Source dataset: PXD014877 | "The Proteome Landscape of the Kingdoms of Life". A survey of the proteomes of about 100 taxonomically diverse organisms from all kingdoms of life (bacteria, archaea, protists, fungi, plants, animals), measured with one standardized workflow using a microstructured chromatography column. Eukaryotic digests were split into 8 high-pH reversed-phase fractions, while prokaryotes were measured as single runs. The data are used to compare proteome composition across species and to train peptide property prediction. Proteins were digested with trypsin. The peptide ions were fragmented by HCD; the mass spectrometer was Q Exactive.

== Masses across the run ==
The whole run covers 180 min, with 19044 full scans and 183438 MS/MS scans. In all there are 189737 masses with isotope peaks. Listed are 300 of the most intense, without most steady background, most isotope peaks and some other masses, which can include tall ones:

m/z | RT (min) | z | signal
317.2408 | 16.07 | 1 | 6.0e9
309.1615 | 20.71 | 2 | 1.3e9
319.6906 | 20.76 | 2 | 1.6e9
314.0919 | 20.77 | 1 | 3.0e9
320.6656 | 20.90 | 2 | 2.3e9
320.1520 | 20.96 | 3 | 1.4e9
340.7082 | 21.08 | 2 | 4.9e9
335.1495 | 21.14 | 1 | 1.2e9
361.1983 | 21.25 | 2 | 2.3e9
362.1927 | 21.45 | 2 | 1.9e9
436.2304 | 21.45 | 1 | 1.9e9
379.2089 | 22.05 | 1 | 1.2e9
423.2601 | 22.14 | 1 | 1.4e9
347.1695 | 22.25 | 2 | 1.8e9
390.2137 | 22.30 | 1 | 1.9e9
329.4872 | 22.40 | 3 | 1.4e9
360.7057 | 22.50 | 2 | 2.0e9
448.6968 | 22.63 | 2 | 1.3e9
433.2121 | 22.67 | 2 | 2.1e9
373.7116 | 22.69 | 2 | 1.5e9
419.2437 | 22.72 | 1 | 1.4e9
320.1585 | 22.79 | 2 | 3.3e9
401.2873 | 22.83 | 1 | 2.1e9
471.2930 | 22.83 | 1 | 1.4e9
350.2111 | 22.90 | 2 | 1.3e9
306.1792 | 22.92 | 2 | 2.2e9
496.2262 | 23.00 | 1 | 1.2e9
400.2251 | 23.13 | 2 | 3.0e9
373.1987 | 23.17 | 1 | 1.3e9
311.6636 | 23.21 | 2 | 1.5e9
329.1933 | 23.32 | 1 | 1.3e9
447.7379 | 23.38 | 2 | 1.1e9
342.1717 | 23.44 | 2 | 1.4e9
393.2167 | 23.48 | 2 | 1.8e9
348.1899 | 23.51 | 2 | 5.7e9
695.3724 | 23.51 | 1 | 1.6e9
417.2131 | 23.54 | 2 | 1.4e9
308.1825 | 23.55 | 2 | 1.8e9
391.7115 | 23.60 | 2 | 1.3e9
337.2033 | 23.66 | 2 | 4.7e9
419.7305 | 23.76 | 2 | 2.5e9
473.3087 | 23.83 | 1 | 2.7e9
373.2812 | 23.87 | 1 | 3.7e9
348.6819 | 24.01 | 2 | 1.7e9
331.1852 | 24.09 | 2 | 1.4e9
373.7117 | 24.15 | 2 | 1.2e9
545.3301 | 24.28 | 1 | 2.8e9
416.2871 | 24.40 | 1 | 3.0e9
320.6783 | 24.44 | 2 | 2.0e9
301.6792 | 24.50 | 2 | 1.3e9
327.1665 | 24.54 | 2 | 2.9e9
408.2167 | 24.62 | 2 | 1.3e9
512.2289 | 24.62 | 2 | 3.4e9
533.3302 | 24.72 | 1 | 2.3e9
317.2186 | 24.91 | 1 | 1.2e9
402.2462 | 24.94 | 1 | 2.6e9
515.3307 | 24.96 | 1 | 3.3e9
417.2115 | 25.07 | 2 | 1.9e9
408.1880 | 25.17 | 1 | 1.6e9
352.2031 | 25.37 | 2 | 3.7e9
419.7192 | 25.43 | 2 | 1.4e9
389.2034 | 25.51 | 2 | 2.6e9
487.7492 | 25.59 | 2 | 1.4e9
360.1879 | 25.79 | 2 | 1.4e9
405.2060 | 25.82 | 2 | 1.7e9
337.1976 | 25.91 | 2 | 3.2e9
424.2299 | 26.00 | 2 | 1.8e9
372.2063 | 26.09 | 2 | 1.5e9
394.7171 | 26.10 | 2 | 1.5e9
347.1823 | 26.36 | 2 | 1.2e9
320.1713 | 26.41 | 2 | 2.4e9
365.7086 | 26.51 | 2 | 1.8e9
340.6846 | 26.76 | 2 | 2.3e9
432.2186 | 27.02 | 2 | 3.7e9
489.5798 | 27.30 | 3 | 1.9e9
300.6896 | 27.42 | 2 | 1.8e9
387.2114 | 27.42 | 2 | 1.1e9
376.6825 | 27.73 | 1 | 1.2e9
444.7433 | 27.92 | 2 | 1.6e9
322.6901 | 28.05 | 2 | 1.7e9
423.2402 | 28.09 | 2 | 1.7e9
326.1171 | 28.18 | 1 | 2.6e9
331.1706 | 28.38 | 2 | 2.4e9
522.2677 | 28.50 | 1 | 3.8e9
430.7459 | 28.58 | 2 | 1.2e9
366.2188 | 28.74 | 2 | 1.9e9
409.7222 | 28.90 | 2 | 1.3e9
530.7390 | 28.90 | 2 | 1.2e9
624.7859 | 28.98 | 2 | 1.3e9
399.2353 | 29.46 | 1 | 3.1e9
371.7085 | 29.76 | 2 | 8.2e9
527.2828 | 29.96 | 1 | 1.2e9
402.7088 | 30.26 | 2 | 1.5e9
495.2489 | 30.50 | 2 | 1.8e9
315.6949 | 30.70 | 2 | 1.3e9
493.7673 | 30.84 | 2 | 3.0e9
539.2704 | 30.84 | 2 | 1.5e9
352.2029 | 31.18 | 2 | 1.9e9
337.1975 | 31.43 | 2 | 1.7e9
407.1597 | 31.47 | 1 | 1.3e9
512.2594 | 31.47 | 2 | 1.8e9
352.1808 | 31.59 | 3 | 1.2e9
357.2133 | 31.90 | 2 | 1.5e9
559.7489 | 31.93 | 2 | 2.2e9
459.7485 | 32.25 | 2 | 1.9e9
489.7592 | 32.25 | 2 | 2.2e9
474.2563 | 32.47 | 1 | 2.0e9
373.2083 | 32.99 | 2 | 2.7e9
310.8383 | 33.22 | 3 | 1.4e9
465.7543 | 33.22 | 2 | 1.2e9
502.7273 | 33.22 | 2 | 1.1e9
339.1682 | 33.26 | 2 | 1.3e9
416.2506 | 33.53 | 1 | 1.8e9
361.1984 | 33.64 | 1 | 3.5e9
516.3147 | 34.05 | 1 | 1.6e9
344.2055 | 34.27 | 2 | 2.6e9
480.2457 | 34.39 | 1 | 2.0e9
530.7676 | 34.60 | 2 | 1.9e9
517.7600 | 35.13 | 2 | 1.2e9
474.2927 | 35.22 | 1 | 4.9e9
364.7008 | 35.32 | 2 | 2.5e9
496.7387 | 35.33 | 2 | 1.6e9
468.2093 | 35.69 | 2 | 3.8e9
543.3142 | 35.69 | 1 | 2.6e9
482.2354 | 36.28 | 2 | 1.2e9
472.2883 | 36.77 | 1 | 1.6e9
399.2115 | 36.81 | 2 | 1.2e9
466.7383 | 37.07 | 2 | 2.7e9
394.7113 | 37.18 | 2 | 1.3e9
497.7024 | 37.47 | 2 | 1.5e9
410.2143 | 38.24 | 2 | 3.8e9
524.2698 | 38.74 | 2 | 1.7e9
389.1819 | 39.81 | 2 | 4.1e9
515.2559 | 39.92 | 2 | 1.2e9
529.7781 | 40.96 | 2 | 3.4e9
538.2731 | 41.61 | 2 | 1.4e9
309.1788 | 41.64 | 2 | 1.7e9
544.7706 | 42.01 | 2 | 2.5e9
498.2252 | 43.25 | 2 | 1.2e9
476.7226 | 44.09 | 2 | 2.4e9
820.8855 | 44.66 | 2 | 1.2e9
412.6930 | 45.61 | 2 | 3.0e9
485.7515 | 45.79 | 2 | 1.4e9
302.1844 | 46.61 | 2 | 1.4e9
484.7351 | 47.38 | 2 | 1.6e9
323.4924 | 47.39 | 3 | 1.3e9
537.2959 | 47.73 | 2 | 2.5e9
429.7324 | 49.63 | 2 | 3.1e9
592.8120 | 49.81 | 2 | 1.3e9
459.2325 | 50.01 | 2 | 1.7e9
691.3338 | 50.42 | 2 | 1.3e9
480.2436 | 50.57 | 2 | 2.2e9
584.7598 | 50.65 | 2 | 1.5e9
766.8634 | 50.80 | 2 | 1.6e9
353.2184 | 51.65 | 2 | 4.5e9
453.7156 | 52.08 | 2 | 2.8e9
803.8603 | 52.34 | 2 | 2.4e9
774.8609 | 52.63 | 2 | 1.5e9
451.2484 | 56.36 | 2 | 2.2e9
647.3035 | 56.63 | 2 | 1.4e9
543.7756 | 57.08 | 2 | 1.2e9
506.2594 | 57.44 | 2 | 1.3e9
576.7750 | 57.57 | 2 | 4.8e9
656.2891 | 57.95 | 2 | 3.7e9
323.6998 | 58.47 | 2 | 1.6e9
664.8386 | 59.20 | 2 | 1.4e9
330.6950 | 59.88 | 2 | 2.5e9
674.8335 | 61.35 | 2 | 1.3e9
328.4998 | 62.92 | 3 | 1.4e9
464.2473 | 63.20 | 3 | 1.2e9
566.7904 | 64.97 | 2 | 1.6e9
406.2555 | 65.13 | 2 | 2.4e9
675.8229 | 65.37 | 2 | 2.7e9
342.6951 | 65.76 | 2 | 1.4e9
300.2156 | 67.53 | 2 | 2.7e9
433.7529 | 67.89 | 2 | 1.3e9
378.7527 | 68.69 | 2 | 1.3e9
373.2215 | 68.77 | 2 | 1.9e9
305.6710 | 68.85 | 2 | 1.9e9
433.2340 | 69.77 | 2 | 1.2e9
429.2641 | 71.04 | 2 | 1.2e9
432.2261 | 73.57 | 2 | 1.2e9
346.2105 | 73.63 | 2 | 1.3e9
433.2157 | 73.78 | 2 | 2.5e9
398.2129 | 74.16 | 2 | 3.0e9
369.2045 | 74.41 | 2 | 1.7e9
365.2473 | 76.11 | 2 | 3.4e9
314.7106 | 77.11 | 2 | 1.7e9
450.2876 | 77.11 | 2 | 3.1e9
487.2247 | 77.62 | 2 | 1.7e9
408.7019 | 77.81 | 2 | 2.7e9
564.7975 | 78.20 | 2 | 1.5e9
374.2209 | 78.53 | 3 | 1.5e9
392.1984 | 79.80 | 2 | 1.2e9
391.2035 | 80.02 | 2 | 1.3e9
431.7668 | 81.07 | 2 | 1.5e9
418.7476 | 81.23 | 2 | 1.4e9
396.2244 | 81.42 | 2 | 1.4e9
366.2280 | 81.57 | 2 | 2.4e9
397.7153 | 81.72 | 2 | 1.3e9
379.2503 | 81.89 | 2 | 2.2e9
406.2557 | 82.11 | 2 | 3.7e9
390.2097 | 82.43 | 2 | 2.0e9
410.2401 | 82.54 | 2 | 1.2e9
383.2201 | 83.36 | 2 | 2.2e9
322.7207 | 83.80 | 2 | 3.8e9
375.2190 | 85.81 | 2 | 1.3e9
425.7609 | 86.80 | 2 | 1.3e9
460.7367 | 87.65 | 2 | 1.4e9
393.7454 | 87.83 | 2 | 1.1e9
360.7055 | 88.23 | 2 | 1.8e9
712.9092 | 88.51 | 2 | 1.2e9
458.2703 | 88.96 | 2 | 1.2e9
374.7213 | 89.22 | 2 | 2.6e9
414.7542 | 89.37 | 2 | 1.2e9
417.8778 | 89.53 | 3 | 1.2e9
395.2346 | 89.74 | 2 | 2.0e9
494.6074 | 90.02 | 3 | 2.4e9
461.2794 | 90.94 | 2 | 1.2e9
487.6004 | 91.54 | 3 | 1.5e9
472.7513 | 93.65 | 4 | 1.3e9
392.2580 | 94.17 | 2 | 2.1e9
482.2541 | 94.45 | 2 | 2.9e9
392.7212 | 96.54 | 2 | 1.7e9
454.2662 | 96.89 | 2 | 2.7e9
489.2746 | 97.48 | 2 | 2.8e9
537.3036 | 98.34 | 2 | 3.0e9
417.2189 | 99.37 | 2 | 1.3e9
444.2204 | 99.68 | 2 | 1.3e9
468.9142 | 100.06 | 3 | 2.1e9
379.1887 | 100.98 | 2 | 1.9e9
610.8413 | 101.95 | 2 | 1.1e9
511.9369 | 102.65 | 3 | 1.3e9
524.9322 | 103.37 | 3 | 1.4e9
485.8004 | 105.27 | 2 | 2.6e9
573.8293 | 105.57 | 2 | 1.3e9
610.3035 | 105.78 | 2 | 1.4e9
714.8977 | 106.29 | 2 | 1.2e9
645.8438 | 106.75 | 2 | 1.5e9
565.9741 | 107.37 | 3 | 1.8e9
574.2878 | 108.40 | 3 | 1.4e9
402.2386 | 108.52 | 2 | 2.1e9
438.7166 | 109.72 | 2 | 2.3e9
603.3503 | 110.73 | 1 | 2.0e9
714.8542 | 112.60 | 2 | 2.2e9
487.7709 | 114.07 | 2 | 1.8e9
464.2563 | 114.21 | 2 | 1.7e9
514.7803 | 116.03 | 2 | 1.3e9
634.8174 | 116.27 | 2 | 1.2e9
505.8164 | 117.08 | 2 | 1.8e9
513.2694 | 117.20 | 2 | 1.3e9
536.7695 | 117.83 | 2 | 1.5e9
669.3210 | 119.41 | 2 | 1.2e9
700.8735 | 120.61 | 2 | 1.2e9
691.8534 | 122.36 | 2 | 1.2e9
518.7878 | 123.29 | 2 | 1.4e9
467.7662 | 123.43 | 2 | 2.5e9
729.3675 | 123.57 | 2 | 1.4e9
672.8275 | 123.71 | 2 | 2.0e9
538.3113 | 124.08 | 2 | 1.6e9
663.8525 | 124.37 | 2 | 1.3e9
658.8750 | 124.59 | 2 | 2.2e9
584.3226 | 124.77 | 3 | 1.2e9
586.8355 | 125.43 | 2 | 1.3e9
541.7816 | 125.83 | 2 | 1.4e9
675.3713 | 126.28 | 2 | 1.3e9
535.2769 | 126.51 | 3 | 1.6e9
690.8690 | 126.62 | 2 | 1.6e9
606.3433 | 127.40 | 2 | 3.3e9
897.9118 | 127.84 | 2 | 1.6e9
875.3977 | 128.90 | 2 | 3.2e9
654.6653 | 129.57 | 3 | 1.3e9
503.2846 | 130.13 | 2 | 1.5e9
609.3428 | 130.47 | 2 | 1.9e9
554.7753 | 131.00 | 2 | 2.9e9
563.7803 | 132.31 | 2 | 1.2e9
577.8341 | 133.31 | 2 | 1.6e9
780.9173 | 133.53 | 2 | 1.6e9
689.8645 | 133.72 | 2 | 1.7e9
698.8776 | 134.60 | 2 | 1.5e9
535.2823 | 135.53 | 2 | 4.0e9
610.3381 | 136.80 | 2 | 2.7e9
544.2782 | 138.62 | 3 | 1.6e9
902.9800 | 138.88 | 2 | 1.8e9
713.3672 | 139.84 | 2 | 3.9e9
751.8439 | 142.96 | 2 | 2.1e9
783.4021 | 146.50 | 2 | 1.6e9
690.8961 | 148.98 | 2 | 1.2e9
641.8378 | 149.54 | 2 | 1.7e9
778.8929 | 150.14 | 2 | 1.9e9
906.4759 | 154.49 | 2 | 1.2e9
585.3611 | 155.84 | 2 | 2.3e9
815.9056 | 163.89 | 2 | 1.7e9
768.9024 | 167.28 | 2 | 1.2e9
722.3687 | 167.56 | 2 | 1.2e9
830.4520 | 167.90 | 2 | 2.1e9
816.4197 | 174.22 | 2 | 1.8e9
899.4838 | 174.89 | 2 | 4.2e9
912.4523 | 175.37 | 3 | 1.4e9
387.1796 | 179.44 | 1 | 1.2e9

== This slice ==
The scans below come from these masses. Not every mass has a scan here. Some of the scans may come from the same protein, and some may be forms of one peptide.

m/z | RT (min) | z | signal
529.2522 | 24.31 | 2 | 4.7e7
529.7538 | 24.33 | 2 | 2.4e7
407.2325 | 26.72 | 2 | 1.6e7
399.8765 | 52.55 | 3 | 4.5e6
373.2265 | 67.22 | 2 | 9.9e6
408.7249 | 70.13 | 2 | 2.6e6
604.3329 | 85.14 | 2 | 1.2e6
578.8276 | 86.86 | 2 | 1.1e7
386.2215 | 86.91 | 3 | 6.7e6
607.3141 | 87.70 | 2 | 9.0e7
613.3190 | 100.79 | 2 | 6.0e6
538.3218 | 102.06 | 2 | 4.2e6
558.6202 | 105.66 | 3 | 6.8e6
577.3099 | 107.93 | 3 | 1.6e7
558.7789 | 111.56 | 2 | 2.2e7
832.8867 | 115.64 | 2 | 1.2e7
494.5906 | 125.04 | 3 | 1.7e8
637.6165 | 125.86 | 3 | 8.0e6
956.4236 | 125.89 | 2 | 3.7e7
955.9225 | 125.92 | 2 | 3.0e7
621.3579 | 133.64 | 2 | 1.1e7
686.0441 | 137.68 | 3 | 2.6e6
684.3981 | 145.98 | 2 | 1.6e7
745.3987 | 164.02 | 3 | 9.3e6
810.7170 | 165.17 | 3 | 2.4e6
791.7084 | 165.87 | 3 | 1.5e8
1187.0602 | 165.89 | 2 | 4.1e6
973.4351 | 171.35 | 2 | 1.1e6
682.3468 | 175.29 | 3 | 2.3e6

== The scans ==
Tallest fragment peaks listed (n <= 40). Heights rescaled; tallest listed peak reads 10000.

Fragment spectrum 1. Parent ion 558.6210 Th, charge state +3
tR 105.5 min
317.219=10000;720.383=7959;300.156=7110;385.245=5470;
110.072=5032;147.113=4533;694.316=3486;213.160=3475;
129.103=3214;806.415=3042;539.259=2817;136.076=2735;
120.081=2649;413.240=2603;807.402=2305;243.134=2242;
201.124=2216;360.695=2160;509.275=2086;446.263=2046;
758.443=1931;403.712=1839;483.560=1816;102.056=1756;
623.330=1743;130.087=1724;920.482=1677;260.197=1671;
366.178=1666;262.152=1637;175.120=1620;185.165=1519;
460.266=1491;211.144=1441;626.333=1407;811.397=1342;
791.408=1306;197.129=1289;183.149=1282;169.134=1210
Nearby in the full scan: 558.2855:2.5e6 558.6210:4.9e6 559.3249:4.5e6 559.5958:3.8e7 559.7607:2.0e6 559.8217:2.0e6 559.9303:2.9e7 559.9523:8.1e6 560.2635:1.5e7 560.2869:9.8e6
Ranked matches:
* GTHSVTVEAAPYWVR as its M+1 isotope | 90%
Protein: Neuronal-glial cell adhesion molecule (Q03696)
Fragment matches:
mz,ion
175.120,y1
460.266,y3
623.330,y4
720.383,y5
360.695,y5^2+
811.397,b8
300.156,internal-VEA
102.056,immonium E
110.072,immonium H
136.076,immonium Y

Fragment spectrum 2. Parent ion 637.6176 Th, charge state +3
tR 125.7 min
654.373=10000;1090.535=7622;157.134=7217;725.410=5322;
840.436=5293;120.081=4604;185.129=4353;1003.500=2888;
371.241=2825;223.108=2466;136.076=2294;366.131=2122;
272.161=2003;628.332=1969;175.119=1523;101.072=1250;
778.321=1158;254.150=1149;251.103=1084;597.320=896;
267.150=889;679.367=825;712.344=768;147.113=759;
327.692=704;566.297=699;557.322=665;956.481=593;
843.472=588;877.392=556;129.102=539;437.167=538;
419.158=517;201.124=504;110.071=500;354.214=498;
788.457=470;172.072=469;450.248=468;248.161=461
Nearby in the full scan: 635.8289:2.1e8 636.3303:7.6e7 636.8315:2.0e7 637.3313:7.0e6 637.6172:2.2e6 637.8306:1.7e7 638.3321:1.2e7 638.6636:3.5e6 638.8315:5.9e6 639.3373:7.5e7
Ranked matches:
* FFQPTEM[+15.9949]SSQDFFQR | 90%
Protein: AP-2 complex subunit alpha (AP2A2, A0A1D5NV94)
Fragment matches:
mz,ion
175.119,y1
450.248,y3
597.320,y4
712.344,y5
267.150,a2
101.072,immonium Q
120.081,immonium F

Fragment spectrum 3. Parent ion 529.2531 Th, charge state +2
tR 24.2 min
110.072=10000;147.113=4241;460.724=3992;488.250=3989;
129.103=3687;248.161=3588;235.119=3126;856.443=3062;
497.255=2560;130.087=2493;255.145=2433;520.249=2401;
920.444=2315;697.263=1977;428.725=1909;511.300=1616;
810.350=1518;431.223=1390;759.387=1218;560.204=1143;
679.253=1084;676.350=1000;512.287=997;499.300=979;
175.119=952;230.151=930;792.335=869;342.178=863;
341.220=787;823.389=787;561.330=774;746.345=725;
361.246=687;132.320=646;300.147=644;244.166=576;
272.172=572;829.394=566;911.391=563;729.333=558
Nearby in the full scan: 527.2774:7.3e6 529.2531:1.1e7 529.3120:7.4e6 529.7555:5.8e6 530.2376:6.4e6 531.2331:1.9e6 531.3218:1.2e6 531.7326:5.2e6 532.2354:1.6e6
Ranked matches:
* HPM[+15.9949]DAEITK | 99%
Protein: AP-2 complex subunit alpha (AP2A2, A0A1D5NV94)
Fragment matches:
mz,ion
147.113,y1
248.161,y2
361.246,y3
561.330,y5
676.350,y6
823.389,y7
920.444,y8
460.724,y8^2+
235.119,b2
697.263,b6
810.350,b7
911.391,b8
129.103,y1-H2O
130.087,y1-NH3
230.151,y2-H2O
759.387,y7-CH4SO
856.443,y8-CH4SO
428.725,y8-CH4SO^2+
679.253,b6-H2O
746.345,b7-CH4SO
792.335,b7-H2O
497.255,prec-CH4SO^2+
520.249,prec-H2O^2+
560.204,internal-PM[+15.9949]DAE
110.072,immonium H

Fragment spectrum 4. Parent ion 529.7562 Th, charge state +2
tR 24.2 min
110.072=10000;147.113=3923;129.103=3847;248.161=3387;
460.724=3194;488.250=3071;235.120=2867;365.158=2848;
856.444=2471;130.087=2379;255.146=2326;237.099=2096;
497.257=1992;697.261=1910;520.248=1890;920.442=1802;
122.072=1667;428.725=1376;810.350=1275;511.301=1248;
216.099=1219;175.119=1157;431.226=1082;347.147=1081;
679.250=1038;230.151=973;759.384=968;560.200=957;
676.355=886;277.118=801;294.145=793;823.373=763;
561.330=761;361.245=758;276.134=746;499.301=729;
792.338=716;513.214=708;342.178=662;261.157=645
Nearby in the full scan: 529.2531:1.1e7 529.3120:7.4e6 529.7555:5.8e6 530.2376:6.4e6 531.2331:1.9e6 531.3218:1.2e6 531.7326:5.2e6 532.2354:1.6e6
Ranked matches:
* HPM[+15.9949]DAEITK as its M+1 isotope | 99%
Protein: AP-2 complex subunit alpha (AP2A2, A0A1D5NV94)
Fragment matches:
mz,ion
147.113,y1
248.161,y2
361.245,y3
561.330,y5
676.355,y6
920.442,y8
460.724,y8^2+
235.120,b2
697.261,b6
810.350,b7
129.103,y1-H2O
130.087,y1-NH3
230.151,y2-H2O
856.444,y8-CH4SO
428.725,y8-CH4SO^2+
679.250,b6-H2O
792.338,b7-H2O
497.257,prec-CH4SO^2+
520.248,prec-H2O^2+
560.200,internal-PM[+15.9949]DAE
110.072,immonium H

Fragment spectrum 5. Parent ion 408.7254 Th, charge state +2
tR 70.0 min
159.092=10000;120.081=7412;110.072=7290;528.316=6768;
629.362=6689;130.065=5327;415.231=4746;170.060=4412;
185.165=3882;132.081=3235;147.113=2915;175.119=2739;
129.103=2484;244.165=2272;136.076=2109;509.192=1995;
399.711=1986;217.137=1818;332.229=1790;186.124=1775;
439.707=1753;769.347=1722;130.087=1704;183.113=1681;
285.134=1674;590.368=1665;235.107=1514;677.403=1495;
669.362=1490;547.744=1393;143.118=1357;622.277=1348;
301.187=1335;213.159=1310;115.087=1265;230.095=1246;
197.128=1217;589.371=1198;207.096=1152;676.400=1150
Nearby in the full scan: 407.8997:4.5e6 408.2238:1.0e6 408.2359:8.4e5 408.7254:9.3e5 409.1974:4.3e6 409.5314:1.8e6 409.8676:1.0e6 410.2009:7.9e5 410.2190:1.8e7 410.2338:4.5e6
Ranked matches:
* WTLGGGPK as its M+1 isotope | 99%
Protein: Neuronal-glial cell adhesion molecule (Q03696)
Fragment matches:
mz,ion
147.113,y1
244.165,y2
301.187,y3
415.231,y5
528.316,y6
629.362,y7
129.103,y1-H2O
130.087,y1-NH3
399.711,prec-NH3^2+
159.092,immonium W

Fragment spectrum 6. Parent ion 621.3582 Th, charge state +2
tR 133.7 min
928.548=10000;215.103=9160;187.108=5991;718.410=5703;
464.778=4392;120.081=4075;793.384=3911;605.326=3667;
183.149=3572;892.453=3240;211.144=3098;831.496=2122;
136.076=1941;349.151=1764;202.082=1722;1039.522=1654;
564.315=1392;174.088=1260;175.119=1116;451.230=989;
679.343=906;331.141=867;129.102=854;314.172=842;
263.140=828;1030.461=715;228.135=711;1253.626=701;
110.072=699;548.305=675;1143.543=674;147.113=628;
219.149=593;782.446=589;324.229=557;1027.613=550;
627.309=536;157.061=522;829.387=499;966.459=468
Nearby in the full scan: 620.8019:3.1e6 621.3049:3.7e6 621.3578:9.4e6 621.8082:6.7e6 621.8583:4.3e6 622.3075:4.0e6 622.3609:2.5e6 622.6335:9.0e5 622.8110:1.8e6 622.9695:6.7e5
Ranked matches:
* DVVPLLGSSNLK | 99%
Protein: NLR family member X1 (NLRX1, A0A8V0ZYD5)
Fragment matches:
mz,ion
147.113,y1
548.305,y5
605.326,y6
718.410,y7
831.496,y8
928.548,y9
464.778,y9^2+
1027.613,y10
215.103,b2
314.172,b3
129.102,y1-H2O
187.108,a2
174.088,internal-SN-CO
183.149,internal-PL-CO
202.082,internal-SN
211.144,internal-PL
228.135,internal-NL
324.229,internal-PLL

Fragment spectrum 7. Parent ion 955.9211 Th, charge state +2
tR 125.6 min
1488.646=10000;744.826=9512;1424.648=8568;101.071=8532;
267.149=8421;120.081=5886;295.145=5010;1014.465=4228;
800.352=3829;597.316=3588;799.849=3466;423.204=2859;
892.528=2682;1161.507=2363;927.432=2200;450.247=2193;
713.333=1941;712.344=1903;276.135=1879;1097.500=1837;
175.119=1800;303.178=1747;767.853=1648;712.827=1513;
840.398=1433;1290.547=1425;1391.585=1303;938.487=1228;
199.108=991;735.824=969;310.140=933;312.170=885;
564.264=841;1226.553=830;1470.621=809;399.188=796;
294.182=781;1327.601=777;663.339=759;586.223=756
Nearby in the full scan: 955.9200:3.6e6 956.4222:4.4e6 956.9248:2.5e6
Same neutral mass as scan 2, in a different charge state and at about the same time. Shared peaks include scan 2's y1, y3, y4 and y5.
Ranked matches:
* FFQPTEM[+15.9949]SSQDFFQR | 99%
Protein: AP-2 complex subunit alpha (AP2A2, A0A1D5NV94)
Fragment matches:
mz,ion
175.119,y1
303.178,y2
450.247,y3
597.316,y4
712.344,y5
840.398,y6
927.432,y7
1014.465,y8
1161.507,y9
1290.547,y10
1391.585,y11
1488.646,y12
744.826,y12^2+
295.145,b2
423.204,b3
1097.500,y9-CH4SO
1226.553,y10-CH4SO
1327.601,y11-CH4SO
1424.648,y12-CH4SO
712.827,y12-CH4SO^2+
735.824,y12-H2O^2+
799.849,y13-H2O^2+
267.149,a2
199.108,internal-PT
276.135,internal-FQ
101.071,immonium Q
120.081,immonium F
713.333,y12-CH4SO^2+ M+1
800.352,y13-H2O^2+ M+1

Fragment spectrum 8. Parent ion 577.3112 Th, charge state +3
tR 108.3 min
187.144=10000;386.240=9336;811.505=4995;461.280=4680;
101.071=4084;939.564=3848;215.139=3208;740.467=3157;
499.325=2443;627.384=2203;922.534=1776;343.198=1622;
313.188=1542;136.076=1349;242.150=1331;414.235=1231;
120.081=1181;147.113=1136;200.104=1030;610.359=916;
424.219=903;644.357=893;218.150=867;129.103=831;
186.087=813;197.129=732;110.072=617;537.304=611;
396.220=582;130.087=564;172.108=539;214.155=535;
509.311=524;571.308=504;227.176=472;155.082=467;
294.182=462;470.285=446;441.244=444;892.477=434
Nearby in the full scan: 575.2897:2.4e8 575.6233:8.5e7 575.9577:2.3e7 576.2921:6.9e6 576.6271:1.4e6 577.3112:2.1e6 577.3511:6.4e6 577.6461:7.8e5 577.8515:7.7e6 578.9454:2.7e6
Ranked matches:
* QLSNPK[+57.0215]QEVQNIFK | 30%
* something else | 70%
Protein: AP-2 complex subunit alpha (AP2A2, A0A1D5NV94), if the peptide is right
Fragment matches:
mz,ion
147.113,y1
294.182,y2
644.357,y10^2+
242.150,b2
129.103,y1-H2O
130.087,y1-NH3
101.071,a1
214.155,a2
571.308,prec-H2O^3+
120.081,immonium F

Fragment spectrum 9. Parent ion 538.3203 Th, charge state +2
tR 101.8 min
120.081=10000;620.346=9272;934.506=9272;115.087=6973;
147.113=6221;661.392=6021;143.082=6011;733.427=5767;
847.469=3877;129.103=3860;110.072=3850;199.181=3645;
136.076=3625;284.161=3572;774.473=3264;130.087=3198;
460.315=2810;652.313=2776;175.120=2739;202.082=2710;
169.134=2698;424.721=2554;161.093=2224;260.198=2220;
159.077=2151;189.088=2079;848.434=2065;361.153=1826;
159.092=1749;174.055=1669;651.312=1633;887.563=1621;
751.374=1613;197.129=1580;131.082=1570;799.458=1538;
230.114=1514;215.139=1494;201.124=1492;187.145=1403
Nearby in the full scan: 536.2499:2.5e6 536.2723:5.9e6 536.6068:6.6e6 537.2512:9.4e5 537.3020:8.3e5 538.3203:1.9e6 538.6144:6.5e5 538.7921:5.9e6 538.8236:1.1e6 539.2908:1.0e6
Ranked matches:
* TSLITTLAQK | 85%
* something else | 15%
Protein: AP-2 complex subunit alpha (AP2A2, A0A1D5NV94)
Fragment matches:
mz,ion
147.113,y1
661.392,y6
774.473,y7
887.563,y8
189.088,b2
129.103,y1-H2O
130.087,y1-NH3
284.161,b3-H2O
161.093,a2

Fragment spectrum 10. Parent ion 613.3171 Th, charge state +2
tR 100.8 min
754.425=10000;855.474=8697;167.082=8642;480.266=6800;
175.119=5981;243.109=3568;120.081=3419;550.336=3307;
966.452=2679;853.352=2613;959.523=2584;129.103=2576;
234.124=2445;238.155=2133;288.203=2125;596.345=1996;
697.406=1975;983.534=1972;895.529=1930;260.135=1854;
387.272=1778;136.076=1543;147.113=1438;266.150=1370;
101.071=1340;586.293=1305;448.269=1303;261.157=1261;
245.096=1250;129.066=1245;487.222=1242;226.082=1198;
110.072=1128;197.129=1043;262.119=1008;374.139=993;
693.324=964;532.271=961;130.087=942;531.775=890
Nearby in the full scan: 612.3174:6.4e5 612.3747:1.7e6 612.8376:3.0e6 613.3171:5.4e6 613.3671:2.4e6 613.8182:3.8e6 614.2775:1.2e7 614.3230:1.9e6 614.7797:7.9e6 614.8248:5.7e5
Ranked matches:
* AGNQTGFYVLR | 99%
Protein: Tyrosine-protein kinase JAK2 (JAK2, Q75R65)
Fragment matches:
mz,ion
175.119,y1
288.203,y2
387.272,y3
550.336,y4
697.406,y5
754.425,y6
855.474,y7
983.534,y8
129.066,b2
243.109,b3
226.082,b3-NH3
101.071,a2
120.081,immonium F
136.076,immonium Y

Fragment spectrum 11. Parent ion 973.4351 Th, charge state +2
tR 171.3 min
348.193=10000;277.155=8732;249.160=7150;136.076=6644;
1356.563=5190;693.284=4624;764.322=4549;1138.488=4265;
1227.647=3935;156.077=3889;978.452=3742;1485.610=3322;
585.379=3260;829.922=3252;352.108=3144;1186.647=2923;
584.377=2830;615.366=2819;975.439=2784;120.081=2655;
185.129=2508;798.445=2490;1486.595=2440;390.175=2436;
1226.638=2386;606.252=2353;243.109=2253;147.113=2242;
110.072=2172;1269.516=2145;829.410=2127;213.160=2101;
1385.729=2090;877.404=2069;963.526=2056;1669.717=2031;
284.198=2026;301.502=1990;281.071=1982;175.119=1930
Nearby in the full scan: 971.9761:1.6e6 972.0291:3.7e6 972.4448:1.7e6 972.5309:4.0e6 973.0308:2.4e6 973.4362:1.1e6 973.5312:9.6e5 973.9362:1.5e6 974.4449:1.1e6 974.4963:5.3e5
Ranked matches:
* YLALESMC[+57.0215]TLASSEFSH | 99%
Protein: AP-2 complex subunit alpha (AP2A2, A0A1D5NV94) (or a close relative)
Fragment matches:
mz,ion
156.077,y1
243.109,y2
390.175,y3
606.252,y5
693.284,y6
764.322,y7
877.404,y8
978.452,y9
1138.488,y10
1269.516,y11
1356.563,y12
1485.610,y13
1669.717,y15
277.155,b2
348.193,b3
249.160,a2
185.129,internal-LA
110.072,immonium H
120.081,immonium F
136.076,immonium Y

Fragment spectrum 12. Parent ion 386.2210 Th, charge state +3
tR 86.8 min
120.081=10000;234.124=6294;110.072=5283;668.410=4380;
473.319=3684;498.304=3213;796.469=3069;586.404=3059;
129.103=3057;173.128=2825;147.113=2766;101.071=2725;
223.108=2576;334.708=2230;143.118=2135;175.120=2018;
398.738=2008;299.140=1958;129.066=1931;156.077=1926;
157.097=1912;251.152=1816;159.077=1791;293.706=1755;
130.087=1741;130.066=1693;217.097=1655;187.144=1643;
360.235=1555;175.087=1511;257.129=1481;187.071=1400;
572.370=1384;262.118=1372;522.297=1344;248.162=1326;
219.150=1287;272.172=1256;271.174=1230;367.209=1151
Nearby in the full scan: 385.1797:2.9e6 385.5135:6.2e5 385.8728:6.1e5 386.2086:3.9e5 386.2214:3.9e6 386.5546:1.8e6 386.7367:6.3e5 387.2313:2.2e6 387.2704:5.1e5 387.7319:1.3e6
Ranked matches:
* NFVGAGIIHTK | 99%
Protein: AP-2 complex subunit alpha (AP2A2, A0A1D5NV94)
Fragment matches:
mz,ion
147.113,y1
248.162,y2
498.304,y4
668.410,y6
334.708,y6^2+
796.469,y8
398.738,y8^2+
262.118,b2
129.103,y1-H2O
130.087,y1-NH3
367.209,y3-H2O
234.124,a2
101.071,internal-GA-CO
129.066,internal-GA
157.097,internal-VG
251.152,internal-IH
110.072,immonium H
120.081,immonium F

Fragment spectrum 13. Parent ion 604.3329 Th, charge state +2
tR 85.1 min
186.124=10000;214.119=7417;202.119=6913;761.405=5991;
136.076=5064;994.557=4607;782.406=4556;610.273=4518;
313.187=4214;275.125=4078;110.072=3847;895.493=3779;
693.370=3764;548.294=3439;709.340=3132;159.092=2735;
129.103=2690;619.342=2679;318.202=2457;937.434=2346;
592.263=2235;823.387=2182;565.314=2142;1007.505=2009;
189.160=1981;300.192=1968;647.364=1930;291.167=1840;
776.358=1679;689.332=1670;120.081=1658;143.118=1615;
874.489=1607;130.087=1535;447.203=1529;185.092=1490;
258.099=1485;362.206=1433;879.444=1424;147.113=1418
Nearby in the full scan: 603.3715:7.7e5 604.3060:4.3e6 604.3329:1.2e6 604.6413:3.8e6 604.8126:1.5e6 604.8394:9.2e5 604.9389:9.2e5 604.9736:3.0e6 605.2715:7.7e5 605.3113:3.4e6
Ranked matches:
* NVVLYGTVGTGK | 90%
Protein: NLR family member X1 (NLRX1, A0A8V0ZYD5)
Fragment matches:
mz,ion
147.113,y1
362.206,y4
619.342,y7
782.406,y8
895.493,y9
994.557,y10
214.119,b2
313.187,b3
129.103,y1-H2O
130.087,y1-NH3
186.124,a2
136.076,immonium Y

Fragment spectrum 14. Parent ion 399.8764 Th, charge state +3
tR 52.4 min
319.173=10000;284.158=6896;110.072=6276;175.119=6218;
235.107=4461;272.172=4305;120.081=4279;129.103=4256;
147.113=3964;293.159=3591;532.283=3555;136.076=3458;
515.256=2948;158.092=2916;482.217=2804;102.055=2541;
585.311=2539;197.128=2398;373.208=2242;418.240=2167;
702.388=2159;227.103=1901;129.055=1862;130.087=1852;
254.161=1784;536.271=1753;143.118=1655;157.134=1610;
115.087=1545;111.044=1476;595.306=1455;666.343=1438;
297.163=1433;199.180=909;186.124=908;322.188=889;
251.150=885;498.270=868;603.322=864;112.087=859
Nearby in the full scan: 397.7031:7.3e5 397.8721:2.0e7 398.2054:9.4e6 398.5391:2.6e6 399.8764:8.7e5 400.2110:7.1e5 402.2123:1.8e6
Ranked matches:
* ALHC[+57.0215]IANVGSR | 99%
Protein: AP-2 complex subunit alpha (AP2A2, A0A1D5NV94) (or a close relative)
Fragment matches:
mz,ion
175.119,y1
319.173,y3
418.240,y4
532.283,y5
603.322,y6
322.188,b3
482.217,b4
595.306,b5
666.343,b6
158.092,y1-NH3
515.256,y5-NH3
585.311,y6-H2O
293.159,y6-H2O^2+
157.134,a2
251.150,internal-LH
110.072,immonium H
112.087,immonium R-NH3

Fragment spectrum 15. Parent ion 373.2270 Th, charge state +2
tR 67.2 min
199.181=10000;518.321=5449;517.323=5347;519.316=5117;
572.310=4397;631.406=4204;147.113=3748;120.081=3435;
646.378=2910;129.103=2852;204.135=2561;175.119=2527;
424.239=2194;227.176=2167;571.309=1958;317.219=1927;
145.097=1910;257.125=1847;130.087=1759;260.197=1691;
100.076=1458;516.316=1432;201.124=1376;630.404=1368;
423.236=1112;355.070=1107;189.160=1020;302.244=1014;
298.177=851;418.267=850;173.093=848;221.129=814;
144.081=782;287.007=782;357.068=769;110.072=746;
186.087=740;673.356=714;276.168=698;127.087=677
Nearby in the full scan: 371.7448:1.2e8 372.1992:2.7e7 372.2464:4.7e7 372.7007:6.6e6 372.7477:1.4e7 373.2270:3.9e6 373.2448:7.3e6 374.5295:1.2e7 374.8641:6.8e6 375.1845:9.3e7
Ranked matches:
* VEVTIGK | 85%
* something else | 15%
Fragment matches:
mz,ion
147.113,y1
204.135,y2
317.219,y3
418.267,y4
646.378,y6
129.103,y1-H2O
130.087,y1-NH3
201.124,a2

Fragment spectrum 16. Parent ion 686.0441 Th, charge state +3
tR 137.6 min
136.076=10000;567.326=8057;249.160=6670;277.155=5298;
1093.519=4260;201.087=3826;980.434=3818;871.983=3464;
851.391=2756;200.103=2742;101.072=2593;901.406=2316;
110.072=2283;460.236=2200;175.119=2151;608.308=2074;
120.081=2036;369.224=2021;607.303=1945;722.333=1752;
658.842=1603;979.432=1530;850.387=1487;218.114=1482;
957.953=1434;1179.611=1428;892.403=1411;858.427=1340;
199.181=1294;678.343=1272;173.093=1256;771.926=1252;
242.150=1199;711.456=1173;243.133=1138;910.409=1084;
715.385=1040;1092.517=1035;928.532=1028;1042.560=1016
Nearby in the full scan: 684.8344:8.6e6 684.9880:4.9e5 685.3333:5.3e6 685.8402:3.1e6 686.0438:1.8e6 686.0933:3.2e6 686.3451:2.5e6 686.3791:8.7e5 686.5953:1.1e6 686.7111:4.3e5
Ranked matches:
* EAISLIIHHDSEPNLLVR | 99%
Protein: AP-2 complex subunit alpha (AP2A2, A0A1D5NV94)
Fragment matches:
mz,ion
175.119,y1
711.456,y6
1042.560,y9
1179.611,y10
658.842,y11^2+
715.385,y12^2+
771.926,y13^2+
871.983,y15^2+
928.532,y16^2+
201.087,b2
173.093,a2
110.072,immonium H

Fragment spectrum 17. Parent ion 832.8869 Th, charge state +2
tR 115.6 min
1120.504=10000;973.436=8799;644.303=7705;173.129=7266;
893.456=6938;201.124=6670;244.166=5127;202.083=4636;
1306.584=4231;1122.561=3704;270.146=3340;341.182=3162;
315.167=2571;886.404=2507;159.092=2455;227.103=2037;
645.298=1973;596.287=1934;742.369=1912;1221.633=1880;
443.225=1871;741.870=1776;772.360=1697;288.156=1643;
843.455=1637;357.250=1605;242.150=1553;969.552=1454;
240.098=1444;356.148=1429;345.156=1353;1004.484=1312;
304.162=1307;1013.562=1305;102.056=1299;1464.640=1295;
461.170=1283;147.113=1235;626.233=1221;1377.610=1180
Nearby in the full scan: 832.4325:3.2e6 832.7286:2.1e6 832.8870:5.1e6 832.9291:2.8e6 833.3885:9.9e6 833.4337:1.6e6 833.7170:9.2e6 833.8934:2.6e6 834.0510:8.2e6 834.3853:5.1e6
Ranked matches:
* SLSAWFSNQPNEER | 99%
Protein: NLR family member X1 (NLRX1, A0A8V0ZYD5)
Fragment matches:
mz,ion
304.162,y2
644.303,y5
772.360,y6
886.404,y7
973.436,y8
1120.504,y9
1306.584,y10
1377.610,y11
1464.640,y12
201.124,b2
288.156,b3
270.146,b3-H2O
341.182,b4-H2O
173.129,a2
202.083,internal-SN
345.156,internal-SAW
102.056,immonium E
159.092,immonium W

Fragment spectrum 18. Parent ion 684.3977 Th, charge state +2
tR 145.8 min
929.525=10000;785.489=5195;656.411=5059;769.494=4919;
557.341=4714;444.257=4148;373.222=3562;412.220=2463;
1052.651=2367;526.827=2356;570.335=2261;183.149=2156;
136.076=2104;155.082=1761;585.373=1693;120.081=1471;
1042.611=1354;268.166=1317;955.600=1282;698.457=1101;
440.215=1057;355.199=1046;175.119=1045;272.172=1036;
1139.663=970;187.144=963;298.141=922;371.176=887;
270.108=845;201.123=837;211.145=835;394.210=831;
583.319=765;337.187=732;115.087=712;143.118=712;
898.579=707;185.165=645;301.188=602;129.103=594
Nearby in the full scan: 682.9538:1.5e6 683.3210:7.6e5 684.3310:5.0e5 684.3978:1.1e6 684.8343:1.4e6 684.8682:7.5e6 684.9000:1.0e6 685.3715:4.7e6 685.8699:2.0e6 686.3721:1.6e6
Ranked matches:
* LSDPGISITVLPR | 99%
Protein: Tyrosine-protein kinase JAK2 (JAK2, Q75R65)
Fragment matches:
mz,ion
175.119,y1
272.172,y2
585.373,y5
698.457,y6
785.489,y7
898.579,y8
955.600,y9
1052.651,y10
526.827,y10^2+
201.123,b2
298.141,b3-H2O
268.166,internal-PGI
270.108,internal-DPG
355.199,internal-PGIS

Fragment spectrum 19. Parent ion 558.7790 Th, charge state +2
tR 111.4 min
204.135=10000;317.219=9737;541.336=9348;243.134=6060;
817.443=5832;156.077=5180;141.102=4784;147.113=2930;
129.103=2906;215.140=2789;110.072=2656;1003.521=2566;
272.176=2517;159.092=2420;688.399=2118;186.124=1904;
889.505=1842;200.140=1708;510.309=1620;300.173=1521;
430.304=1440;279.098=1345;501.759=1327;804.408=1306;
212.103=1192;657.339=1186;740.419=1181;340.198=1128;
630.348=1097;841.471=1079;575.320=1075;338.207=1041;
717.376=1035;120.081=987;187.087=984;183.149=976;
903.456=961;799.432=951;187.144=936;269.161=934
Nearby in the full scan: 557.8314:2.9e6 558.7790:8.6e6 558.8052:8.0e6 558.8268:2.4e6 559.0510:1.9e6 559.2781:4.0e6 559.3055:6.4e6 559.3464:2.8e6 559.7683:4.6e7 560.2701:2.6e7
Ranked matches:
* NPTFM[+15.9949]GLALH | 99%
Protein: AP-2 complex subunit alpha (AP2A2, A0A1D5NV94)
Fragment matches:
mz,ion
156.077,y1
269.161,y2
340.198,y3
510.309,y5
657.339,y6
804.408,y7
501.759,y9^2+
212.103,b2
110.072,immonium H
120.081,immonium F

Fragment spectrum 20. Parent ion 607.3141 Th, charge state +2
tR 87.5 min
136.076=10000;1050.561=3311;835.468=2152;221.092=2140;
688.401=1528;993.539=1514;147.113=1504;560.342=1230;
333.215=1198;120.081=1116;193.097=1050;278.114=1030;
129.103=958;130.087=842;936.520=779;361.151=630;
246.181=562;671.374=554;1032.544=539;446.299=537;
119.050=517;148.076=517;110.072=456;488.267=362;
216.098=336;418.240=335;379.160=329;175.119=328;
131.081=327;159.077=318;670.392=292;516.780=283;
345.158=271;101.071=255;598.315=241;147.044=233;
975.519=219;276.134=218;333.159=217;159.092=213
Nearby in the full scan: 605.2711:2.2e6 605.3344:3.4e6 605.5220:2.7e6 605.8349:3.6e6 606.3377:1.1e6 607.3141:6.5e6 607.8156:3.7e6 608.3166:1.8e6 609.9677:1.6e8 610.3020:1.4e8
Ranked matches:
* YGGTFQNLSVK | 99%
Protein: AP-2 complex subunit alpha (AP2A2, A0A1D5NV94)
Fragment matches:
mz,ion
147.113,y1
246.181,y2
333.215,y3
446.299,y4
560.342,y5
688.401,y6
835.468,y7
418.240,y7^2+
936.520,y8
993.539,y9
1050.561,y10
221.092,b2
278.114,b3
379.160,b4
129.103,y1-H2O
130.087,y1-NH3
670.392,y6-H2O
671.374,y6-NH3
488.267,y9-H2O^2+
1032.544,y10-H2O
516.780,y10-H2O^2+
361.151,b4-H2O
193.097,a2
598.315,prec-H2O^2+
131.081,internal-GT-CO
159.077,internal-GT
216.098,internal-GGT
276.134,internal-FQ
101.071,immonium Q
120.081,immonium F
136.076,immonium Y

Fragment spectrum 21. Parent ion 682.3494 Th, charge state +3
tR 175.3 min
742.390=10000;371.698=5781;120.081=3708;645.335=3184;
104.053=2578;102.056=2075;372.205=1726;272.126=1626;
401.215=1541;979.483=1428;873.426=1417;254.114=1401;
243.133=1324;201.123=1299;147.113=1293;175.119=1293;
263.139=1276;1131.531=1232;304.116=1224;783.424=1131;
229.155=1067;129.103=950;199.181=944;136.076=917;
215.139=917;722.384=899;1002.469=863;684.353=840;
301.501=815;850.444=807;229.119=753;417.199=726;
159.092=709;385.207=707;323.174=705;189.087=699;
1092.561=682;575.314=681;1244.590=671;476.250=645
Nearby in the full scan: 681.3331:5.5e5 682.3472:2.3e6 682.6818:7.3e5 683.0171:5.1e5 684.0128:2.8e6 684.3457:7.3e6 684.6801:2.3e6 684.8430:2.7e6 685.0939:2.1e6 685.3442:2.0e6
Ranked matches:
* STDILATVLEEMPPFPER | 99%
Protein: AP-2 complex subunit alpha (AP2A2, A0A1D5NV94)
Fragment matches:
mz,ion
175.119,y1
401.215,y3
645.335,y5
323.174,y5^2+
742.390,y6
371.698,y6^2+
873.426,y7
1002.469,y8
1131.531,y9
1244.590,y10
979.483,y17^2+
189.087,b2
304.116,b3
417.199,b4
684.353,b7-H2O
783.424,b8-H2O
201.123,internal-TV
215.139,internal-LE-CO
229.119,internal-DI
243.133,internal-LE
102.056,immonium E
104.053,immonium M
120.081,immonium F

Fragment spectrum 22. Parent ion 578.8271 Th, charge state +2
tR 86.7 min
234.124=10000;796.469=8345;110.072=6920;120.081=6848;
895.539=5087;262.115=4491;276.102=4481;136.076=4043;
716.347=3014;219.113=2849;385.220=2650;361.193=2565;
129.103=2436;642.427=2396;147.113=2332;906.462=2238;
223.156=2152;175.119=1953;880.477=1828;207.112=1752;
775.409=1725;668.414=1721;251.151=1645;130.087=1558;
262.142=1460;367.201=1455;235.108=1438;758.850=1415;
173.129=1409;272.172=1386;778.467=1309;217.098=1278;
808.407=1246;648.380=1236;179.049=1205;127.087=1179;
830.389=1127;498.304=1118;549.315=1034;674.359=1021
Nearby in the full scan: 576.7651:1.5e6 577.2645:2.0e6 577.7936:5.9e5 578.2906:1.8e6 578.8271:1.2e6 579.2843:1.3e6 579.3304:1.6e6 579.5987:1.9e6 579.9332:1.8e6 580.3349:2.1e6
The same neutral mass as scan 12, in a different charge state and at about the same time. Shared peaks include scan 12's y1, y4, y6 and y8.
Ranked matches:
* NFVGAGIIHTK | 99%
Protein: AP-2 complex subunit alpha (AP2A2, A0A1D5NV94)
Fragment matches:
mz,ion
147.113,y1
385.220,y3
498.304,y4
668.414,y6
796.469,y8
895.539,y9
129.103,y1-H2O
130.087,y1-NH3
234.124,a2
223.156,internal-IH-CO
251.151,internal-IH
110.072,immonium H
120.081,immonium F

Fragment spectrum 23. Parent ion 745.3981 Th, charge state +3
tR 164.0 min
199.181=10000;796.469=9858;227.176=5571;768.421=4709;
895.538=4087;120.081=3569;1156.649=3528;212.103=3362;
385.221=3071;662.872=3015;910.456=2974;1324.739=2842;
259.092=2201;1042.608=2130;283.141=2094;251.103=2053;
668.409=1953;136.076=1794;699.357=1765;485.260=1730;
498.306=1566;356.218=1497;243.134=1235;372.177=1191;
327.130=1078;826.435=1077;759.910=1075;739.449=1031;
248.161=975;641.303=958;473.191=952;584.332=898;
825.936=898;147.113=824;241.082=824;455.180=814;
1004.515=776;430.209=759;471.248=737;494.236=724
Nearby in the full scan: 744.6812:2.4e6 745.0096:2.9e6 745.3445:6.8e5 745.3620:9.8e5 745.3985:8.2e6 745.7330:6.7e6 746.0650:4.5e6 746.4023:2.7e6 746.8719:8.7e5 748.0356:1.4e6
Against scan 12, this peptide measures about 1077.53 Da heavier. Shared peaks include scan 12's y1, y2, y4, y6 and y8.
Ranked matches:
* LLEEVDPNPANFVGAGIIHTK | 99%
Protein: AP-2 complex subunit alpha (AP2A2, A0A1D5NV94)
Fragment matches:
mz,ion
147.113,y1
248.161,y2
385.221,y3
498.306,y4
668.409,y6
739.449,y7
796.469,y8
895.538,y9
1042.608,y10
1156.649,y11
1324.739,y13
662.872,y13^2+
768.421,y15^2+
825.936,y16^2+
1004.515,y19^2+
227.176,b2
356.218,b3
485.260,b4
584.332,b5
699.357,b6
910.456,b8
759.910,y15-NH3^2+
199.181,a2
212.103,internal-PN
241.082,internal-EE-H2O
243.134,internal-LE
259.092,internal-EE
283.141,internal-NPA
327.130,internal-DPN
372.177,internal-LEE
430.209,internal-PANF
471.248,internal-LEEV
473.191,internal-EEVD
494.236,internal-PNPAN
641.303,internal-PNPANF
120.081,immonium F
826.435,y16^2+ M+1

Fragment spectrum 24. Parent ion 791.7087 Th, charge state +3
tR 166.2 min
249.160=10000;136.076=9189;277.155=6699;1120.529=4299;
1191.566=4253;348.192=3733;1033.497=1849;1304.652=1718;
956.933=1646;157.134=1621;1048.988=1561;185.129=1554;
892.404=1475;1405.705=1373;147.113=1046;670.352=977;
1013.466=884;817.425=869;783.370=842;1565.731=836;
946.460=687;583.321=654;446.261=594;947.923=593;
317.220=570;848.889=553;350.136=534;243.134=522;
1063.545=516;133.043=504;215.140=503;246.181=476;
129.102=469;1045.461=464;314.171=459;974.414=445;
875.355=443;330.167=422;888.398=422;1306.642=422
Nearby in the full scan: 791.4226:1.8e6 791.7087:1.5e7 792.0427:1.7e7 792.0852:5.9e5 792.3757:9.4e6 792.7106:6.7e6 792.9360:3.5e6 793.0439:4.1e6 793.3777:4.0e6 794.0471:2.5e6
Against scan 11, this peptide measures about 427.25 Da heavier. Recurring here: scan 11's b2 and b3. Moved by the same mass: that scan's y1 to 583.321 (y5 here), y2 to 670.352 (y6 here), y3 to 817.425 (y7 here), y5 to 1033.497 (y9 here), y6 to 1120.529 (y10 here).
Ranked matches:
* YLALESMC[+57.0215]TLASSEFSHEAVK | 99%
Protein: AP-2 complex subunit alpha (AP2A2, A0A1D5NV94) (or a close relative)
Fragment matches:
mz,ion
147.113,y1
246.181,y2
317.220,y3
446.261,y4
583.321,y5
670.352,y6
817.425,y7
946.460,y8
1033.497,y9
1120.529,y10
1191.566,y11
1304.652,y12
1405.705,y13
1565.731,y14
783.370,y14^2+
848.889,y15^2+
892.404,y16^2+
956.933,y17^2+
1013.466,y18^2+
1048.988,y19^2+
277.155,b2
348.192,b3
129.102,y1-H2O
947.923,y17-H2O^2+
249.160,a2
157.134,internal-LA-CO
185.129,internal-LA
215.140,internal-TL
243.134,internal-LE
314.171,internal-ALE
330.167,internal-LES
133.043,immonium C(cam)
136.076,immonium Y

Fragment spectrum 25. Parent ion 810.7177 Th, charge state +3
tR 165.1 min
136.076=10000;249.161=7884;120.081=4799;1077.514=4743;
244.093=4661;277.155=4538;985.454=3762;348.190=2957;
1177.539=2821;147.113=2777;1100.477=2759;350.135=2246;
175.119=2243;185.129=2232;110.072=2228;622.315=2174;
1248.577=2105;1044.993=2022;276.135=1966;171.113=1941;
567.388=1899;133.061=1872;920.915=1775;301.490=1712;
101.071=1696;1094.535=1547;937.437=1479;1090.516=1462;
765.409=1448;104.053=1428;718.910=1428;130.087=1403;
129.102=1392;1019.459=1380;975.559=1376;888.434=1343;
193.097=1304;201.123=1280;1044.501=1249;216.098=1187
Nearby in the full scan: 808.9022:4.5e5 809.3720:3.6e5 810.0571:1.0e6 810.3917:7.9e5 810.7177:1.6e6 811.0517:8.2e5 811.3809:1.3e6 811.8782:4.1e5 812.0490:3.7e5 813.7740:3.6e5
Ranked matches:
* YLALESMC[+57.0215]TLASSEFSH[+57.0215]EAVK | 25%
* YLALESMC[+57.0215]TLASSE[+57.0215]FSHEAVK | 5%
* YLALESMC[+57.0215]TLASSEFSHE[+57.0215]AVK | 5%
* something else | 65%
Protein: AP-2 complex subunit alpha (AP2A2, A0A1D5NV94) (or a close relative), if the peptide is right
Fragment matches for the leading candidate:
mz,ion
147.113,y1
1090.516,y9
1177.539,y10
1248.577,y11
920.915,y16^2+
985.454,y17^2+
1077.514,y19^2+
277.155,b2
348.190,b3
129.102,y1-H2O
130.087,y1-NH3
249.161,a2
171.113,internal-AV
185.129,internal-LA
104.053,immonium M
110.072,immonium H
120.081,immonium F
136.076,immonium Y

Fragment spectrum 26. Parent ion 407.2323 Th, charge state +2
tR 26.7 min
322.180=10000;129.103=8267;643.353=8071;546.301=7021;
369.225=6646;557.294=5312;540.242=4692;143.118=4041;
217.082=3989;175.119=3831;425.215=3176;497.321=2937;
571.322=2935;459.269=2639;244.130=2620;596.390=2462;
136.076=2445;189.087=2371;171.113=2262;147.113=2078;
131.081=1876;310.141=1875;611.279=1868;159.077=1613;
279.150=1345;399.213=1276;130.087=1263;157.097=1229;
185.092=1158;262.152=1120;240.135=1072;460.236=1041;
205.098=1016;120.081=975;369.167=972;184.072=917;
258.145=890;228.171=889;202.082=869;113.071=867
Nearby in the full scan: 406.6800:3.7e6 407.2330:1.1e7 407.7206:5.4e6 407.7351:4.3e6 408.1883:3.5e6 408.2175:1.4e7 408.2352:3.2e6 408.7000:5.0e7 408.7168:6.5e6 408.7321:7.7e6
Ranked matches:
* VAPSNAVR | 70%
* something else | 30%
Protein: Neuronal-glial cell adhesion molecule (Q03696), if the peptide is right
Fragment matches:
mz,ion
175.119,y1
459.269,y4
546.301,y5
643.353,y6
322.180,y6^2+
171.113,b2
143.118,a2

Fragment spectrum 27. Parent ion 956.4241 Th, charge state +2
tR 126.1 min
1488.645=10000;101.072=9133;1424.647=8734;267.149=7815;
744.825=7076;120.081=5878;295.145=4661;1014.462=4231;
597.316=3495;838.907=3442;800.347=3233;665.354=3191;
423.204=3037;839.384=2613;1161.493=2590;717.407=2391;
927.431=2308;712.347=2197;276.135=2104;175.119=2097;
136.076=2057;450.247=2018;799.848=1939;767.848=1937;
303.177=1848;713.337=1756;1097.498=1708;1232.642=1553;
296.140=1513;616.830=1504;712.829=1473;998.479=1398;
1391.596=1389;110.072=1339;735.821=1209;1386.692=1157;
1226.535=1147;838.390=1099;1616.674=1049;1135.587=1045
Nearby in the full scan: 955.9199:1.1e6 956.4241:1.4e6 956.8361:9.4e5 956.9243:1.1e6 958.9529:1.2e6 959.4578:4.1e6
Ranked matches:
* FFQPTEM[+15.9949]SSQDFFQR as its M+1 isotope | 99%
Protein: AP-2 complex subunit alpha (AP2A2, A0A1D5NV94)
Fragment matches:
mz,ion
175.119,y1
303.177,y2
450.247,y3
597.316,y4
712.347,y5
927.431,y7
1014.462,y8
1161.493,y9
1391.596,y11
1488.645,y12
744.825,y12^2+
295.145,b2
423.204,b3
1097.498,y9-CH4SO
1424.647,y12-CH4SO
712.829,y12-CH4SO^2+
735.821,y12-H2O^2+
799.848,y13-H2O^2+
800.347,y13-NH3^2+
267.149,a2
276.135,internal-FQ
101.072,immonium Q
120.081,immonium F

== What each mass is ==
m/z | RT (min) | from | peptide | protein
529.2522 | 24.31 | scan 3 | HPM[+15.9949]DAEITK | AP2A2
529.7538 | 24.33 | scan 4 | HPM[+15.9949]DAEITK as its M+1 isotope | AP2A2
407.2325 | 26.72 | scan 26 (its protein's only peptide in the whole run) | VAPSNAVR (uncertain) | Neuronal-glial cell adhesion molecule (Q03696), if the peptide is right (rests on one peptide)
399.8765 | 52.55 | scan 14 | ALHC[+57.0215]IANVGSR | AP2A2 (or a close relative)
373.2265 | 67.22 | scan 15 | VEVTIGK | -
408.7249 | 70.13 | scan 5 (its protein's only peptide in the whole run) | WTLGGGPK as its M+1 isotope | Neuronal-glial cell adhesion molecule (Q03696) (rests on one peptide)
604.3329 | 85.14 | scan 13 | NVVLYGTVGTGK | NLRX1
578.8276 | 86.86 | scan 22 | NFVGAGIIHTK | AP2A2
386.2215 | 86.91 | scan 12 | NFVGAGIIHTK | AP2A2
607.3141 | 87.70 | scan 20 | YGGTFQNLSVK | AP2A2
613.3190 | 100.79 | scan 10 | AGNQTGFYVLR | JAK2
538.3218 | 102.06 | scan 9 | TSLITTLAQK | AP2A2
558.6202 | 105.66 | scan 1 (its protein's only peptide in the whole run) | GTHSVTVEAAPYWVR as its M+1 isotope | Neuronal-glial cell adhesion molecule (Q03696) (rests on one peptide)
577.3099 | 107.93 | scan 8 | QLSNPK[+57.0215]QEVQNIFK (only a guess) | AP2A2, if the peptide is right
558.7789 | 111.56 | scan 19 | NPTFM[+15.9949]GLALH | AP2A2
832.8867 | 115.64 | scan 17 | SLSAWFSNQPNEER | NLRX1
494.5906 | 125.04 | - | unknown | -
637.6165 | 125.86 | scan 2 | FFQPTEM[+15.9949]SSQDFFQR | AP2A2
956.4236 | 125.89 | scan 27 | FFQPTEM[+15.9949]SSQDFFQR as its M+1 isotope | AP2A2
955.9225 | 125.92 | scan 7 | FFQPTEM[+15.9949]SSQDFFQR | AP2A2
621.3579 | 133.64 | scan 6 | DVVPLLGSSNLK | NLRX1
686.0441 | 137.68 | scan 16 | EAISLIIHHDSEPNLLVR | AP2A2
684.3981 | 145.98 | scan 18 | LSDPGISITVLPR | JAK2
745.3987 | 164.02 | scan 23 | LLEEVDPNPANFVGAGIIHTK | AP2A2
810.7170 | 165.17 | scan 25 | YLALESMC[+57.0215]TLASSEFSH[+57.0215]EAVK (only a guess) | AP2A2 (or a close relative), if the peptide is right
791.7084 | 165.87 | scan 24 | YLALESMC[+57.0215]TLASSEFSHEAVK | AP2A2 (or a close relative)
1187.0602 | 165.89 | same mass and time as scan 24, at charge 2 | YLALESMC[+57.0215]TLASSEFSHEAVK | AP2A2 (or a close relative)
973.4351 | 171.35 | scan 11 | YLALESMC[+57.0215]TLASSEFSH | AP2A2 (or a close relative)
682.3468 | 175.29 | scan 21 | STDILATVLEEMPPFPER | AP2A2

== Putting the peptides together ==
- Scans 1 and 5: 2 peptides of Neuronal-glial cell adhesion molecule (Q03696). These scans cover residues 317-331 and 827-834 of its 1266 residues. Scan 26 may belong here too.
- Scans 2, 3, 4, 7, 9, 11, 12, 14, 16, 19, 20, 21, 22, 23, 24 and 27: 12 peptides of AP-2 complex subunit alpha (AP2A2, A0A1D5NV94). These scans cover residues 124-141, 208-217, 312-329, 347-367, 591-608, 834-844, 852-866, 885-893 and 903-923 of its 965 residues. 3 of the peptides could also come from a close relative. Scans 8 and 25 may belong here too.
- Scans 6, 13 and 17: 3 peptides of NLR family member X1 (NLRX1, A0A8V0ZYD5). These scans cover residues 138-151, 214-225 and 277-288 of its 1025 residues.
- Scans 10 and 18: 2 peptides of Tyrosine-protein kinase JAK2 (JAK2, Q75R65). These scans cover residues 414-424 and 694-706 of its 1129 residues.